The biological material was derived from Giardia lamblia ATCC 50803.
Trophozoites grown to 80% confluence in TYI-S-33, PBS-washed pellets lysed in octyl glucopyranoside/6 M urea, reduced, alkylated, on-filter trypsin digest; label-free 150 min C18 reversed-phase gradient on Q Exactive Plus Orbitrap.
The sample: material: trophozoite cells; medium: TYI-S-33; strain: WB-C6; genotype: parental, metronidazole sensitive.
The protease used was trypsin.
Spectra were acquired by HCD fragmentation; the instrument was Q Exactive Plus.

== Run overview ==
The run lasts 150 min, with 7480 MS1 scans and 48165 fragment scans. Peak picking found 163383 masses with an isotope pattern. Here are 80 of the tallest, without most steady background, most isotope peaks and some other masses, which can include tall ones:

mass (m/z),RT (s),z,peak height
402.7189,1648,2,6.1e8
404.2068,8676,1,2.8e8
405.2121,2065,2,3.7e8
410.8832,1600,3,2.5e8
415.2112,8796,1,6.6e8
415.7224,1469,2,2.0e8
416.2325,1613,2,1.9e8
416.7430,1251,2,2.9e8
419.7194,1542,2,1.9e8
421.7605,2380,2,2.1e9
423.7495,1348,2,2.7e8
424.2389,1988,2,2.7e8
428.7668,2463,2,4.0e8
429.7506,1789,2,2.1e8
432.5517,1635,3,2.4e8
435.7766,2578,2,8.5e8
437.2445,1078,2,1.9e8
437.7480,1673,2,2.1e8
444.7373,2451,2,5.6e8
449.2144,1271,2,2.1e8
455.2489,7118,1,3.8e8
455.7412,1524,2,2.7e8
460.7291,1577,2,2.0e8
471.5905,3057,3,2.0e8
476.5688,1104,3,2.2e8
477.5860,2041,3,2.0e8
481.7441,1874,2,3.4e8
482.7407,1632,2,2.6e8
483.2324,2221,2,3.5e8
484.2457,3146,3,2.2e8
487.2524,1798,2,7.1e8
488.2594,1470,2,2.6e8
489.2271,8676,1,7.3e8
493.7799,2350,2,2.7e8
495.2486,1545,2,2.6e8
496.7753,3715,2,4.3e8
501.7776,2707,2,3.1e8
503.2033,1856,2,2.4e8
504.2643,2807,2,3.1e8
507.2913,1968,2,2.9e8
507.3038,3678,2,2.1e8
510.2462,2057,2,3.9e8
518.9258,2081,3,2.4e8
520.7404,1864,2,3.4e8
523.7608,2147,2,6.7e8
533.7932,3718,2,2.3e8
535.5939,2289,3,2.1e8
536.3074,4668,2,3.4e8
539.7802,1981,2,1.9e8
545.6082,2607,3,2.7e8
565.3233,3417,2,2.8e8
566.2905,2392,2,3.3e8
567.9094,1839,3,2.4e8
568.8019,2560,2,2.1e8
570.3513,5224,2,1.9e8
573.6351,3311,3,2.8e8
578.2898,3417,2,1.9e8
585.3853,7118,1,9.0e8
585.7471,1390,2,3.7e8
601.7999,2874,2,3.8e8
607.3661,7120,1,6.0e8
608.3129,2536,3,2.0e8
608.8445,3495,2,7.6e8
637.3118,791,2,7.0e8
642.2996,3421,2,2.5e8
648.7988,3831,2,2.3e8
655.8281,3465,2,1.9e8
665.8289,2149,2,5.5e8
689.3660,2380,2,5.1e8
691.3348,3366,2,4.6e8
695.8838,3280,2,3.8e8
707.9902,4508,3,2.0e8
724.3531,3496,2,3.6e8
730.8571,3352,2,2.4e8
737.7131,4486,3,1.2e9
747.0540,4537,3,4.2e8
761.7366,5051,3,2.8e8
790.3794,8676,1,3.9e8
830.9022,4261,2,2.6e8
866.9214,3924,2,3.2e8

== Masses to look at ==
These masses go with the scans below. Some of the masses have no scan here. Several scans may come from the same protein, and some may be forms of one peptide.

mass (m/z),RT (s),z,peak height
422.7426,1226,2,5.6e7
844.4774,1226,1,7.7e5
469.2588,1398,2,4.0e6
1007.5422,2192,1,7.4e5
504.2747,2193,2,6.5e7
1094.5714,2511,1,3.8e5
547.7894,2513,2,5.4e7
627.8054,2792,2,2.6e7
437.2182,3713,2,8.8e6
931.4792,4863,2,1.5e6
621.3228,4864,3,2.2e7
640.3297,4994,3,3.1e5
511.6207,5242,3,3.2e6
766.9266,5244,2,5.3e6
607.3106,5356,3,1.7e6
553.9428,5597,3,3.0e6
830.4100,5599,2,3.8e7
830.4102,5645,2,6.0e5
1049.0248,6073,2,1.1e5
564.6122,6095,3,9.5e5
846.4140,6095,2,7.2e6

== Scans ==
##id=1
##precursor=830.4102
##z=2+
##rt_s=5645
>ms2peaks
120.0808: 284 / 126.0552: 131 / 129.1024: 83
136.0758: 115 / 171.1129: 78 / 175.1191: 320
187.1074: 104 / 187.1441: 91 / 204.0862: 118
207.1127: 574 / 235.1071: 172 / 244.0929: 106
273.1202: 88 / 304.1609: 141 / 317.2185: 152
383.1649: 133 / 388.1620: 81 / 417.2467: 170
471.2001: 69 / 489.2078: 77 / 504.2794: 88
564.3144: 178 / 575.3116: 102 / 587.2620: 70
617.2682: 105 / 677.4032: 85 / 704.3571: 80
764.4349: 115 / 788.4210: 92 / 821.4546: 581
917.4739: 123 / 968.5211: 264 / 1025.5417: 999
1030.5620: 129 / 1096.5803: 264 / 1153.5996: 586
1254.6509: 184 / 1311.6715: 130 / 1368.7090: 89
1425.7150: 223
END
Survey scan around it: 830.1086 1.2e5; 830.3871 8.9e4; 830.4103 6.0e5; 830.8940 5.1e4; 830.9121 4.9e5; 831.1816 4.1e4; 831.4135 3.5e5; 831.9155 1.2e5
Proposed peptides:
* SFGGGTGAGFGSLFLER - firm
Source protein: Tubulin alpha chain (GL50803_00103676, A8BPC0)
Peak annotations:
175.1191  y(1)+
304.1609  y(2)+
417.2467  y(3)+
564.3144  y(4)+
677.4032  y(5)+
764.4349  y(6)+
821.4546  y(7)+
968.5211  y(8)+
1025.5417  y(9)+
1096.5803  y(10)+
1153.5996  y(11)+
1254.6509  y(12)+
1311.6715  y(13)+
1425.7150  y(15)+
235.1071  b(2)+
704.3571  y(15)-H2O++
388.1620  b(5)-H2O+
489.2078  b(6)-H2O+
617.2682  b(8)-H2O+
207.1127  a(2)+
273.1202  int(GGGT)
120.0808  imm F

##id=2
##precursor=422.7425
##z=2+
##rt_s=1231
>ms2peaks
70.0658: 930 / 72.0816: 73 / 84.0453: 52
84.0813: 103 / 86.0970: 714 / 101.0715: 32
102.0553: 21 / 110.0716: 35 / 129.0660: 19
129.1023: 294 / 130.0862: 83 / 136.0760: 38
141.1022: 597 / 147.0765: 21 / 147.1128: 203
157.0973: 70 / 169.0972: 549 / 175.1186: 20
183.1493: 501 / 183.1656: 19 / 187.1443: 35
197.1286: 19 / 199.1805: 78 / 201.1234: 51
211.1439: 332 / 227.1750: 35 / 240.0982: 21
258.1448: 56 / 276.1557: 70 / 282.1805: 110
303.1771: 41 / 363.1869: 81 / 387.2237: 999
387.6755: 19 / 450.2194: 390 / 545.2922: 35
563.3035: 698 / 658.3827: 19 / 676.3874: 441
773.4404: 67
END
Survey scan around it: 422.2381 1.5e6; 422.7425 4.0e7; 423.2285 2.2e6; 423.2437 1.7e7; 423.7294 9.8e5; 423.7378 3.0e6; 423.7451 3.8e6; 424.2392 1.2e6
Proposed peptides:
* APIISSEK - firm
Source protein: Tubulin alpha chain (GL50803_00103676, A8BPC0)
Peak annotations:
147.1128  y(1)+
276.1557  y(2)+
363.1869  y(3)+
450.2194  y(4)+
563.3035  y(5)+
676.3874  y(6)+
773.4404  y(7)+
387.2237  y(7)++
169.0972  b(2)+
282.1805  b(3)+
129.1023  y(1)-H2O+
130.0862  y(1)-NH3+
258.1448  y(2)-H2O+
545.2922  y(5)-H2O+
658.3827  y(6)-H2O+
141.1022  a(2)+
183.1493  int(PI-CO)
199.1805  int(II-CO)
201.1234  int(IS)
211.1439  int(PI)
227.1750  int(II)
70.0658  imm P
84.0453  imm E-H2O
84.0813  imm K-NH3
86.0970  imm L/I
102.0553  imm E

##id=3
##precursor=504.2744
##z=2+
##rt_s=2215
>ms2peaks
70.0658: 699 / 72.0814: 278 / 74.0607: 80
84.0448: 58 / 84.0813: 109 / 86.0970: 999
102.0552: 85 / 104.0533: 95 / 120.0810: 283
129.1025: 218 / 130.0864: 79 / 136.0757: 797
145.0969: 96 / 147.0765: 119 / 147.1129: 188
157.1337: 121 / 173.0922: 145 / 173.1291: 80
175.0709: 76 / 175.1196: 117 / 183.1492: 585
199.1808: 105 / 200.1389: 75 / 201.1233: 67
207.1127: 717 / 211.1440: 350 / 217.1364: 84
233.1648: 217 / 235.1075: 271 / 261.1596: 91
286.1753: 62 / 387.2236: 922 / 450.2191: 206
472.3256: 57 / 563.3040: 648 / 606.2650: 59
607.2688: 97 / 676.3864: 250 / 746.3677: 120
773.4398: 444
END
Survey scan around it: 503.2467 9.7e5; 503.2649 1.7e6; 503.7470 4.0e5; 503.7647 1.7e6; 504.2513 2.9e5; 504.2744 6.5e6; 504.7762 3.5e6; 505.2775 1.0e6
Against scan 2, this peptide measures about 163.06 Da heavier. Shared peaks include scan 2's y(1)+, y(4)+, y(5)+, y(6)+, y(7)+ and y(7)++.
Proposed peptides:
* YAPIISSEK - firm
Source protein: Tubulin alpha chain (GL50803_00103676, A8BPC0)
Peak annotations:
147.1129  y(1)+
450.2191  y(4)+
563.3040  y(5)+
676.3864  y(6)+
773.4398  y(7)+
387.2236  y(7)++
235.1075  b(2)+
129.1025  y(1)-H2O+
130.0864  y(1)-NH3+
207.1127  a(2)+
147.0765  int(SS-CO)
173.1291  int(IS-CO)
175.0709  int(SS)
183.1492  int(PI-CO)
201.1233  int(IS)
211.1440  int(PI)
70.0658  imm P
84.0448  imm E-H2O
84.0813  imm K-NH3
86.0970  imm L/I
102.0552  imm E
136.0757  imm Y

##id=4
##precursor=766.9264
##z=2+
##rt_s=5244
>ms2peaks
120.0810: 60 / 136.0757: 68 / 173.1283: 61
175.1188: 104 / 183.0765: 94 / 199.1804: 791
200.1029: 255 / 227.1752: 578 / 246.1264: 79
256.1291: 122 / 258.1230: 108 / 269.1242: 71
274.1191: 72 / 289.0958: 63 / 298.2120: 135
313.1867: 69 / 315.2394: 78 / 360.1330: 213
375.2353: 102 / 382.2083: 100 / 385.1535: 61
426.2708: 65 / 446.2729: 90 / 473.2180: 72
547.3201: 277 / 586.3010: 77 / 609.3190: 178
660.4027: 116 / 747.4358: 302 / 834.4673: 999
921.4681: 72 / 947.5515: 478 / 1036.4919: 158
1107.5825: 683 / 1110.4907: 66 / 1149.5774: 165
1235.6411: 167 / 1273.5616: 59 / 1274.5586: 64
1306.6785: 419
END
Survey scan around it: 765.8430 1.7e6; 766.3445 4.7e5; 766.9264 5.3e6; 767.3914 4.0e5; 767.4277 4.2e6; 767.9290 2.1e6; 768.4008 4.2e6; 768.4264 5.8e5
Proposed peptides:
* LIAQC(+57.02)ISSITASLR - firm
Source protein: Tubulin alpha chain (GL50803_00103676, A8BPC0)
Peak annotations:
175.1188  y(1)+
375.2353  y(3)+
446.2729  y(4)+
547.3201  y(5)+
660.4027  y(6)+
747.4358  y(7)+
834.4673  y(8)+
947.5515  y(9)+
1107.5825  y(10)+
1235.6411  y(11)+
1306.6785  y(12)+
227.1752  b(2)+
298.2120  b(3)+
426.2708  b(4)+
586.3010  b(5)+
609.3190  y(11)-H2O++
199.1804  a(2)+
200.1029  int(AQ)
289.0958  int(QC(+57.02))
313.1867  int(IAQ)
360.1330  int(AQC(+57.02))
473.2180  int(IAQC(+57.02))

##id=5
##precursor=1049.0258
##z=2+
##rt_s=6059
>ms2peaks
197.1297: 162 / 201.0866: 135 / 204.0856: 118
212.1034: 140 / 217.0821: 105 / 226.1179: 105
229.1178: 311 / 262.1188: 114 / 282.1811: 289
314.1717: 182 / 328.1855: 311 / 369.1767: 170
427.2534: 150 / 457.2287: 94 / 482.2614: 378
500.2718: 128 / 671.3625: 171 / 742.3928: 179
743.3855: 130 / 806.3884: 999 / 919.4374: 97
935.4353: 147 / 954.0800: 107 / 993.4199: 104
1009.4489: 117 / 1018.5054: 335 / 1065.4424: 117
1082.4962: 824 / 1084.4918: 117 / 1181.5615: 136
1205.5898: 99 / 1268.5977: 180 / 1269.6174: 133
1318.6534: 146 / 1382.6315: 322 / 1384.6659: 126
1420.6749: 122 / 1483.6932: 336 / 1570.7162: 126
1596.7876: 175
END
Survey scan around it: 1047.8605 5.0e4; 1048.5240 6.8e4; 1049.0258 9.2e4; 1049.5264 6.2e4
Proposed peptides:
* LSVAELTNSVFEPANM(+15.99)MVK selected as M+1 - tentative
* LSVAELTNSVFEPANMM(+15.99)VK selected as M+1 - tentative
The fragments leave the site open.
Source protein: Tubulin alpha chain (GL50803_00103676, A8BPC0)
Peak annotations for the first candidate:
806.3884  y(7)+
935.4353  y(8)+
1082.4962  y(9)+
1181.5615  y(10)+
1268.5977  y(11)+
1382.6315  y(12)+
1483.6932  y(13)+
1596.7876  y(14)+
500.2718  b(5)+
742.3928  y(7)-CH4SO+
1018.5054  y(9)-CH4SO+
282.1811  b(3)-H2O+
482.2614  b(5)-H2O+
201.0866  int(AE)
314.1717  int(AEL)

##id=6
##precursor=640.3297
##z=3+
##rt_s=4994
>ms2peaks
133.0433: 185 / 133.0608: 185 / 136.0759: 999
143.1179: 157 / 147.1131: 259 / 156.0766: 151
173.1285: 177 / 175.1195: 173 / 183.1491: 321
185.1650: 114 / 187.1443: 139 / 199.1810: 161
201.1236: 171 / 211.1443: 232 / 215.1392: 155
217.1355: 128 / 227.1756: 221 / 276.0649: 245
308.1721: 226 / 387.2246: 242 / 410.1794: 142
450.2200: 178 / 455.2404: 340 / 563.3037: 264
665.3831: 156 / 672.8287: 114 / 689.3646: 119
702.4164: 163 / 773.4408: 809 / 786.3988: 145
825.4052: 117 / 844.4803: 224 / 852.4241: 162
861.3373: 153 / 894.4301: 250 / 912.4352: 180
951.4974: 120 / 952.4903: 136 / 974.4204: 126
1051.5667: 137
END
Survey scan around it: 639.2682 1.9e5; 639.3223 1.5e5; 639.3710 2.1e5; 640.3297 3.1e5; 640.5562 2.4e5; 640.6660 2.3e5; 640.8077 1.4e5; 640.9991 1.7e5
Proposed peptides:
* (+57.02)-IHFPLC(+57.02)SYAPIISSEK - speculative
* IH(+57.02)FPLC(+57.02)SYAPIISSEK - speculative
The fragments leave the site open.
Source protein: Tubulin alpha chain (GL50803_00103676, A8BPC0), if the peptide is right
Peak annotations for the first candidate:
147.1131  y(1)+
450.2200  y(4)+
563.3037  y(5)+
773.4408  y(7)+
387.2246  y(7)++
844.4803  y(8)+
308.1721  b(2)+
455.2404  b(3)+
665.3831  b(5)+
825.4052  b(6)+
912.4352  b(7)+
894.4301  b(7)-H2O+
143.1179  a(1)+
173.1285  int(IS-CO)
183.1491  int(PL-CO)
199.1810  int(II-CO)
201.1236  int(IS)
211.1443  int(PL)
227.1756  int(II)
133.0433  imm C(cam)
136.0759  imm Y

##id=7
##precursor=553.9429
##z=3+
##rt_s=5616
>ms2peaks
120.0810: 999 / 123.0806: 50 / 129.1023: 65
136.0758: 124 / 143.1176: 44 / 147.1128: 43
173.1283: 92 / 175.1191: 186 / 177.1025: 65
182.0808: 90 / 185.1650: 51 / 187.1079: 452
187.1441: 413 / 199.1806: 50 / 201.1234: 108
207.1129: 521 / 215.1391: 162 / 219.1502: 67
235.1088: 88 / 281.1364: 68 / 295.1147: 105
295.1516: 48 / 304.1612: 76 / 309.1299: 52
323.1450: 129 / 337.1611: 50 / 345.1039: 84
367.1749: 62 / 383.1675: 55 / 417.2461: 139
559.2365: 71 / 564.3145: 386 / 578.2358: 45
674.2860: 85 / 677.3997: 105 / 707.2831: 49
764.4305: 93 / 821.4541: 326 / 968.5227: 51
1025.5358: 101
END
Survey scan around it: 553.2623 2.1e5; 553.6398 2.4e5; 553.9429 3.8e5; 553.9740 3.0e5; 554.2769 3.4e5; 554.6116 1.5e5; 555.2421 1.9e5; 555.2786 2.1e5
Same neutral mass as scan 1, in a different charge state and at about the same time. The peaks in common include scan 1's y(2)+, y(3)+, y(4)+, y(5)+, y(6)+, y(7)+, y(8)+ and y(9)+.
Proposed peptides:
* SFGGGTGAGFGSLFLER - firm
Source protein: Tubulin alpha chain (GL50803_00103676, A8BPC0)
Peak annotations:
175.1191  y(1)+
304.1612  y(2)+
417.2461  y(3)+
564.3145  y(4)+
677.3997  y(5)+
764.4305  y(6)+
821.4541  y(7)+
968.5227  y(8)+
1025.5358  y(9)+
235.1088  b(2)+
674.2860  b(9)-H2O+
207.1129  a(2)+
173.1283  int(SL-CO)
201.1234  int(SL)
120.0810  imm F

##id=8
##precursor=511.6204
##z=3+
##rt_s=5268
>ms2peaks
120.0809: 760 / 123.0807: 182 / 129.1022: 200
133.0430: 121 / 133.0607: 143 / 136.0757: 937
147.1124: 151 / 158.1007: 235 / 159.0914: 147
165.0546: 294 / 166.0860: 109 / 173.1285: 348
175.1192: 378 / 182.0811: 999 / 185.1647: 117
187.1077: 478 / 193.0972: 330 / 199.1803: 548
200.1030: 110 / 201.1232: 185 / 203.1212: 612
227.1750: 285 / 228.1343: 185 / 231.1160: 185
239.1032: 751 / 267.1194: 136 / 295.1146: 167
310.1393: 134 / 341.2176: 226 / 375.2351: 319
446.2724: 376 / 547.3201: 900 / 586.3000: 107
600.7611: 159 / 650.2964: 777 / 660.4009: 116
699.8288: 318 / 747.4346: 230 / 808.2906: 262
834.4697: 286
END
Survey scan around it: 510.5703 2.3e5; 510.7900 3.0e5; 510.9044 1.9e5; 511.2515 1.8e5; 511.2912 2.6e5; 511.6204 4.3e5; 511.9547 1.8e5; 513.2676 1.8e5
The same neutral mass as scan 4, at another charge and at about the same time. Shared peaks include that scan's b(5)+, y(1)+, y(3)+, y(4)+, y(5)+, y(6)+, y(7)+ and y(8)+.
Proposed peptides:
* LIAQC(+57.02)ISSITASLR - firm
Source protein: Tubulin alpha chain (GL50803_00103676, A8BPC0)
Peak annotations:
175.1192  y(1)+
375.2351  y(3)+
446.2724  y(4)+
547.3201  y(5)+
660.4009  y(6)+
747.4346  y(7)+
834.4697  y(8)+
227.1750  b(2)+
586.3000  b(5)+
199.1803  a(2)+
133.0430  imm C(cam)

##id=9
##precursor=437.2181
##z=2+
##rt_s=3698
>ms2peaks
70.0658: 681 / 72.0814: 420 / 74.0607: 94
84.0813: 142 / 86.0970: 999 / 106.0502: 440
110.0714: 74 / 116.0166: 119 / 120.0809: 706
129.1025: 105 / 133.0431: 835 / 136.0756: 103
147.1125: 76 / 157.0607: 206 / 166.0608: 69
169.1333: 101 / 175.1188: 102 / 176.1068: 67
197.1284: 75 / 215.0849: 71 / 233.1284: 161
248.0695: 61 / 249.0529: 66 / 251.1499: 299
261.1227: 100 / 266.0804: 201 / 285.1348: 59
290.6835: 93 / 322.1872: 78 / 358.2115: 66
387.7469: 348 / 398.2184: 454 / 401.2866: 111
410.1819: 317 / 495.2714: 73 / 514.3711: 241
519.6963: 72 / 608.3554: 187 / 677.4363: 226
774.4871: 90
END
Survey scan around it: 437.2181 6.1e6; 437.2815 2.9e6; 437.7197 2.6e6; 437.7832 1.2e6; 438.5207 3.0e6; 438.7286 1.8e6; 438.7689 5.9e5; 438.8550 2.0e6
Proposed peptides:
* IHFPLC(+57.02)S - good
Source protein: Tubulin alpha chain (GL50803_00103676, A8BPC0)
Peak annotations:
106.0502  y(1)+
266.0804  y(2)+
251.1499  b(2)+
398.2184  b(3)+
495.2714  b(4)+
608.3554  b(5)+
248.0695  y(2)-H2O+
285.1348  int(HF)
358.2115  int(FPL)
70.0658  imm P
86.0970  imm L/I
110.0714  imm H
120.0809  imm F
133.0431  imm C(cam)

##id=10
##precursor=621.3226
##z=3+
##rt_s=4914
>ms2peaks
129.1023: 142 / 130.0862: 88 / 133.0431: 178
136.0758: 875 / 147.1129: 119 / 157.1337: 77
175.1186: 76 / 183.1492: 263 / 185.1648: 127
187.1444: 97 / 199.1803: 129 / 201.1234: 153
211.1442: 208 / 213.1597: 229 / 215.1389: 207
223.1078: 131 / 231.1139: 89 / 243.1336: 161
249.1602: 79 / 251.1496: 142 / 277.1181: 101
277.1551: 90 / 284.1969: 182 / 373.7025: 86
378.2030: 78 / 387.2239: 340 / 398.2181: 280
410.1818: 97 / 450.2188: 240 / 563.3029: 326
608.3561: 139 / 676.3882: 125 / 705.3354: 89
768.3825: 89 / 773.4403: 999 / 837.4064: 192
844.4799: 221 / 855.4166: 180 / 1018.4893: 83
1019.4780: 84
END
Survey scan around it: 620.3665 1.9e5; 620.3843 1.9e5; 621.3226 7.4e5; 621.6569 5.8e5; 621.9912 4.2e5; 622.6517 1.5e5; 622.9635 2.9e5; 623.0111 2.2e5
Relative to scan 3, the neutral mass is about 854.41 Da heavier. Recurring here: scan 3's y(1)+, y(4)+, y(5)+, y(6)+, y(7)+ and y(7)++.
Proposed peptides:
* IHFPLC(+57.02)SYAPIISSEK - firm
Source protein: Tubulin alpha chain (GL50803_00103676, A8BPC0)
Peak annotations:
147.1129  y(1)+
450.2188  y(4)+
563.3029  y(5)+
676.3882  y(6)+
773.4403  y(7)+
387.2239  y(7)++
844.4799  y(8)+
251.1496  b(2)+
398.2181  b(3)+
608.3561  b(5)+
768.3825  b(6)+
855.4166  b(7)+
1018.4893  b(8)+
129.1023  y(1)-H2O+
130.0862  y(1)-NH3+
837.4064  b(7)-H2O+
183.1492  int(PL-CO)
201.1234  int(IS)
211.1442  int(PL)
133.0431  imm C(cam)
136.0758  imm Y

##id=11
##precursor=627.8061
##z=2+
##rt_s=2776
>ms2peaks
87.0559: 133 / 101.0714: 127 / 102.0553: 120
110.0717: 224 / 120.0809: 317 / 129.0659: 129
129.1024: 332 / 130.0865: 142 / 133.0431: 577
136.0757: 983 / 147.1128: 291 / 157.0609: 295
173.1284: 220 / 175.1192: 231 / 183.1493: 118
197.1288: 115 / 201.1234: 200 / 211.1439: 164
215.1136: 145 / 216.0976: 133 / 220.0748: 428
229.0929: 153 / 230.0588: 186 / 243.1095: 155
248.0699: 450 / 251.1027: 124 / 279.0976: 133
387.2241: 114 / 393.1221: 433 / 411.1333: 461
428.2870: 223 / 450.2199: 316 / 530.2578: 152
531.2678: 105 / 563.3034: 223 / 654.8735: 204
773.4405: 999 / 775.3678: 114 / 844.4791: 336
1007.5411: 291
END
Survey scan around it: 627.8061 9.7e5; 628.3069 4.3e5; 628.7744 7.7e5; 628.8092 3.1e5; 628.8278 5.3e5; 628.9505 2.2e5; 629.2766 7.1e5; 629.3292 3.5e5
Against scan 3, this peptide measures about 247.06 Da heavier. The peaks in common include scan 3's y(1)+, y(4)+, y(5)+, y(7)+ and y(7)++.
Proposed peptides:
* C(+57.02)SYAPIISSEK - firm
Source protein: Tubulin alpha chain (GL50803_00103676, A8BPC0)
Peak annotations:
147.1128  y(1)+
450.2199  y(4)+
563.3034  y(5)+
773.4405  y(7)+
387.2241  y(7)++
844.4791  y(8)+
1007.5411  y(9)+
248.0699  b(2)+
411.1333  b(3)+
129.1024  y(1)-H2O+
130.0865  y(1)-NH3+
230.0588  b(2)-H2O+
393.1221  b(3)-H2O+
133.0431  a(1)+
220.0748  a(2)+
173.1284  int(IS-CO)
183.1493  int(PI-CO)
201.1234  int(IS)
211.1439  int(PI)
251.1027  int(SY)
102.0553  imm E
136.0757  imm Y

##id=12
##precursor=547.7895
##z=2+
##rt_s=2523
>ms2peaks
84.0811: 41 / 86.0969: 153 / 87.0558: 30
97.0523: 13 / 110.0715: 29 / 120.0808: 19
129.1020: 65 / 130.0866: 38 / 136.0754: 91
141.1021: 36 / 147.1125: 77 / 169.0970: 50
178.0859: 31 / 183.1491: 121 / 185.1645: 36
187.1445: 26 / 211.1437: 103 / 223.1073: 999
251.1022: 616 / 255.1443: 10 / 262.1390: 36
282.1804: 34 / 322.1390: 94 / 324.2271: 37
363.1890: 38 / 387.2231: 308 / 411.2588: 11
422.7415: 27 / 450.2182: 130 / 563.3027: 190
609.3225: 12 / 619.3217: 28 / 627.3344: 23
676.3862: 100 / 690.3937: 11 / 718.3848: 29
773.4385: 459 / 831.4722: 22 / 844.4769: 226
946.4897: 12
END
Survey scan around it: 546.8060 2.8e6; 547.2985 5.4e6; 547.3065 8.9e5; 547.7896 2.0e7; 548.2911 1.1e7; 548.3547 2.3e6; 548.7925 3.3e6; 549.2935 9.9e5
Against scan 3, the neutral mass is about 87.03 Da heavier. Shared peaks include scan 3's y(1)+, y(4)+, y(5)+, y(6)+, y(7)+ and y(7)++. Moved by the same mass: scan 3's b(2)+ to 322.1390 (b(3)+ here).
Proposed peptides:
* SYAPIISSEK - firm
Source protein: Tubulin alpha chain (GL50803_00103676, A8BPC0)
Peak annotations:
147.1125  y(1)+
363.1890  y(3)+
450.2182  y(4)+
563.3027  y(5)+
676.3862  y(6)+
773.4385  y(7)+
387.2231  y(7)++
844.4769  y(8)+
422.7415  y(8)++
251.1022  b(2)+
322.1390  b(3)+
129.1020  y(1)-H2O+
130.0866  y(1)-NH3+
223.1073  a(2)+
141.1021  int(AP-CO)
169.0970  int(AP)
183.1491  int(PI-CO)
211.1437  int(PI)
282.1804  int(API)
324.2271  int(PII)
411.2588  int(PIIS)
627.3344  int(PIISSE)
84.0811  imm K-NH3
86.0969  imm L/I
136.0754  imm Y

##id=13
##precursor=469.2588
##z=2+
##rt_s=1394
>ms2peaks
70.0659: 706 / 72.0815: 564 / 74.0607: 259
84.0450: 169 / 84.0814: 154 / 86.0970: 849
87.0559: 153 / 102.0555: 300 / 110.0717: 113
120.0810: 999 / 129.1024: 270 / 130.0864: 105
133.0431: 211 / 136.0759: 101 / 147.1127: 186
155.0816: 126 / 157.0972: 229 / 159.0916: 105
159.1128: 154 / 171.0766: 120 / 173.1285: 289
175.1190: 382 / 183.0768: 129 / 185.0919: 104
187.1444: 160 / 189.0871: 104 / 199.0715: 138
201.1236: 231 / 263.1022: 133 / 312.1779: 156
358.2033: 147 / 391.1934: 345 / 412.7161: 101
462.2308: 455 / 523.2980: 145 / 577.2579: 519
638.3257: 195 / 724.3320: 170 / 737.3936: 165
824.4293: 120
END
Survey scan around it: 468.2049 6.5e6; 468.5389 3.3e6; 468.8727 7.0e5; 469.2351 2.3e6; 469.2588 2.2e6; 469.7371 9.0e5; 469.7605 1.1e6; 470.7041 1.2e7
Proposed peptides:
* LSVDYGRK - firm
Source protein: Tubulin alpha chain (GL50803_00103676, A8BPC0)
Peak annotations:
147.1127  y(1)+
523.2980  y(4)+
638.3257  y(5)+
737.3936  y(6)+
824.4293  y(7)+
412.7161  y(7)++
201.1236  b(2)+
129.1024  y(1)-H2O+
130.0864  y(1)-NH3+
173.1285  a(2)+
72.0815  imm V
84.0814  imm K-NH3
86.0970  imm L/I
136.0759  imm Y

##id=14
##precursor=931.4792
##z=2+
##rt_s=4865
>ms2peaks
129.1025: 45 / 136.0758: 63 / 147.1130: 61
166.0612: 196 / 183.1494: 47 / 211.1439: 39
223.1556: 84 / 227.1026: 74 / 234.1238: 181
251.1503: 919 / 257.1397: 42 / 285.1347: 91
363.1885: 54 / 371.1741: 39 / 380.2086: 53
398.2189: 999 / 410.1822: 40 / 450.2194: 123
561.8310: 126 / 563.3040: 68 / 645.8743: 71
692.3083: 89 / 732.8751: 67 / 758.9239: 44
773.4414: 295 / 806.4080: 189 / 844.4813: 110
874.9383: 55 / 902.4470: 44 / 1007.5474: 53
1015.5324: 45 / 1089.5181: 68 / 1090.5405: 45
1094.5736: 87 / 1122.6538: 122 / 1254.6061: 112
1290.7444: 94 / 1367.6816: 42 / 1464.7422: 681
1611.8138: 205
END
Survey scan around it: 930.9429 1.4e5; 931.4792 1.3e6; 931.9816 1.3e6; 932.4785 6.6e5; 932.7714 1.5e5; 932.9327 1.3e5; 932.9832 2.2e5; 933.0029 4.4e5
Same neutral mass as scan 10, at another charge. The peaks in common include scan 10's b(2)+, b(3)+, y(1)+, y(4)+, y(5)+, y(7)+ and y(8)+.
Proposed peptides:
* IHFPLC(+57.02)SYAPIISSEK - firm
Source protein: Tubulin alpha chain (GL50803_00103676, A8BPC0)
Peak annotations:
147.1130  y(1)+
363.1885  y(3)+
450.2194  y(4)+
563.3040  y(5)+
773.4414  y(7)+
844.4813  y(8)+
1007.5474  y(9)+
1094.5736  y(10)+
1254.6061  y(11)+
1367.6816  y(12)+
1464.7422  y(13)+
732.8751  y(13)++
1611.8138  y(14)+
806.4080  y(14)++
874.9383  y(15)++
251.1503  b(2)+
398.2189  b(3)+
1089.5181  b(9)+
129.1025  y(1)-H2O+
380.2086  b(3)-H2O+
223.1556  a(2)+
183.1494  int(PL-CO)
211.1439  int(PL)
257.1397  int(HF-CO)
285.1347  int(HF)
371.1741  int(PLC(+57.02))
692.3083  int(PLC(+57.02)SYA)
136.0758  imm Y

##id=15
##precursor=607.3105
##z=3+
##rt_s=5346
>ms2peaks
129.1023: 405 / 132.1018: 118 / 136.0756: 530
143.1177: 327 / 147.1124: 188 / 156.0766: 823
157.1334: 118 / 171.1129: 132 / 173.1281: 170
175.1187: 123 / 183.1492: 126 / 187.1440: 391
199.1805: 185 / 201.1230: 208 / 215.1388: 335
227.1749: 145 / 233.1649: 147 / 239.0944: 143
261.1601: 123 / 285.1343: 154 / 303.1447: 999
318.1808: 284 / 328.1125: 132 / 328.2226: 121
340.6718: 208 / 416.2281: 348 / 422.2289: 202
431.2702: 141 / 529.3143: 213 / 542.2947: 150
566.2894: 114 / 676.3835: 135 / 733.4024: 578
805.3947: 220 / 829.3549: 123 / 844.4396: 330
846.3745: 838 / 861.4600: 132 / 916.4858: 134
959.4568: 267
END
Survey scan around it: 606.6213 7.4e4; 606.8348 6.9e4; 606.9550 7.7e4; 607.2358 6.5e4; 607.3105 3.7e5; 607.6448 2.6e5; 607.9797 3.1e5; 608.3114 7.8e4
Proposed peptides:
* KLADNC(+57.02)SGLQGFLIFH - firm
Source protein: Tubulin alpha chain (GL50803_00103676, A8BPC0)
Peak annotations:
156.0766  y(1)+
303.1447  y(2)+
416.2281  y(3)+
529.3143  y(4)+
676.3835  y(5)+
733.4024  y(6)+
861.4600  y(7)+
542.2947  b(5)+
846.3745  b(8)+
959.4568  b(9)+
285.1343  y(2)-H2O+
844.4396  y(7)-NH3+
829.3549  b(8)-NH3+
143.1177  int(GL-CO)
171.1129  int(GL)
199.1805  int(LI-CO)
227.1749  int(LI)
233.1649  int(FL-CO)
261.1601  int(FL)
318.1808  int(GFL)

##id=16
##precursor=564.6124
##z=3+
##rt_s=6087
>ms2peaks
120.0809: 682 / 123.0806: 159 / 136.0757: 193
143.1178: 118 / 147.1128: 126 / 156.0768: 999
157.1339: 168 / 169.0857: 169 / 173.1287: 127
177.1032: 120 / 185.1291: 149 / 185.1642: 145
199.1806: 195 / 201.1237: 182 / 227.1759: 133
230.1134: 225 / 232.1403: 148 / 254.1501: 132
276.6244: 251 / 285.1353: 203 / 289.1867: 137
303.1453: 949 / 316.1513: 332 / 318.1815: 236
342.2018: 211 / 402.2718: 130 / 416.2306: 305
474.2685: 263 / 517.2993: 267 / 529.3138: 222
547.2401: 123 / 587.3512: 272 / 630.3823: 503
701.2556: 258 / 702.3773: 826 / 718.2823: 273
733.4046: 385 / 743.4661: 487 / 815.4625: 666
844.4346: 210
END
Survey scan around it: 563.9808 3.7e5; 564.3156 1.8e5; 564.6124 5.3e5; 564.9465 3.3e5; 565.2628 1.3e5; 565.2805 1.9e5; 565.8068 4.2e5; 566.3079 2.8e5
Compared with scan 15, this peptide measures about 128.09 Da lighter. Shared peaks include that scan's y(1)+, y(2)+, y(3)+, y(4)+ and y(6)+. Shifted by that mass: that scan's b(8)+ to 718.2823 (b(7)+ here).
Proposed peptides:
* LADNC(+57.02)SGLQGFLIFH - firm
Source protein: Tubulin alpha chain (GL50803_00103676, A8BPC0)
Peak annotations:
156.0768  y(1)+
303.1453  y(2)+
416.2306  y(3)+
529.3138  y(4)+
733.4046  y(6)+
185.1291  b(2)+
718.2823  b(7)+
285.1353  y(2)-H2O+
844.4346  y(7)-NH3+
701.2556  b(7)-NH3+
157.1339  a(2)+
318.1815  int(GFL)
120.0809  imm F

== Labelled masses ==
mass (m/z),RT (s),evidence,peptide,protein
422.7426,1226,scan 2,APIISSEK,Tubulin alpha chain (A8BPC0)
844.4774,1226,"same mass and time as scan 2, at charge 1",APIISSEK,Tubulin alpha chain (A8BPC0)
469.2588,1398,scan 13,LSVDYGRK,Tubulin alpha chain (A8BPC0)
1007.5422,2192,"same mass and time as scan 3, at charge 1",YAPIISSEK,Tubulin alpha chain (A8BPC0)
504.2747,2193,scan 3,YAPIISSEK,Tubulin alpha chain (A8BPC0)
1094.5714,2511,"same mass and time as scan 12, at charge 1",SYAPIISSEK,Tubulin alpha chain (A8BPC0)
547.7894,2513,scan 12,SYAPIISSEK,Tubulin alpha chain (A8BPC0)
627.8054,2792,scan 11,C(+57.02)SYAPIISSEK,Tubulin alpha chain (A8BPC0)
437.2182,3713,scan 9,IHFPLC(+57.02)S,Tubulin alpha chain (A8BPC0)
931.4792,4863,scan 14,IHFPLC(+57.02)SYAPIISSEK,Tubulin alpha chain (A8BPC0)
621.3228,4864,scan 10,IHFPLC(+57.02)SYAPIISSEK,Tubulin alpha chain (A8BPC0)
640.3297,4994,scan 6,(+57.02)-IHFPLC(+57.02)SYAPIISSEK (only a guess),"Tubulin alpha chain (A8BPC0), if the peptide is right"
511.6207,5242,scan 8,LIAQC(+57.02)ISSITASLR,Tubulin alpha chain (A8BPC0)
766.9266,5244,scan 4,LIAQC(+57.02)ISSITASLR,Tubulin alpha chain (A8BPC0)
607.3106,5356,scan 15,KLADNC(+57.02)SGLQGFLIFH,Tubulin alpha chain (A8BPC0)
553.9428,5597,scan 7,SFGGGTGAGFGSLFLER,Tubulin alpha chain (A8BPC0)
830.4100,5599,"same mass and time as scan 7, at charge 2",SFGGGTGAGFGSLFLER,Tubulin alpha chain (A8BPC0)
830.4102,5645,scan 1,SFGGGTGAGFGSLFLER,Tubulin alpha chain (A8BPC0)
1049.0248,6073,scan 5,LSVAELTNSVFEPANM(+15.99)MVK selected as M+1 (site uncertain),Tubulin alpha chain (A8BPC0)
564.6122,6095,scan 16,LADNC(+57.02)SGLQGFLIFH,Tubulin alpha chain (A8BPC0)
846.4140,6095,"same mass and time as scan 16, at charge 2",LADNC(+57.02)SGLQGFLIFH,Tubulin alpha chain (A8BPC0)

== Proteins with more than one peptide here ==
- Scans 1, 2, 3, 4, 5, 7, 8, 9, 10, 11, 12, 13, 14, 15 and 16: 12 peptides of Tubulin alpha chain (GL50803_00103676, A8BPC0). These scans cover residues 124-164, 230-243, 265-280 and 286-304 of its 454 residues. Scan 6 may belong here too.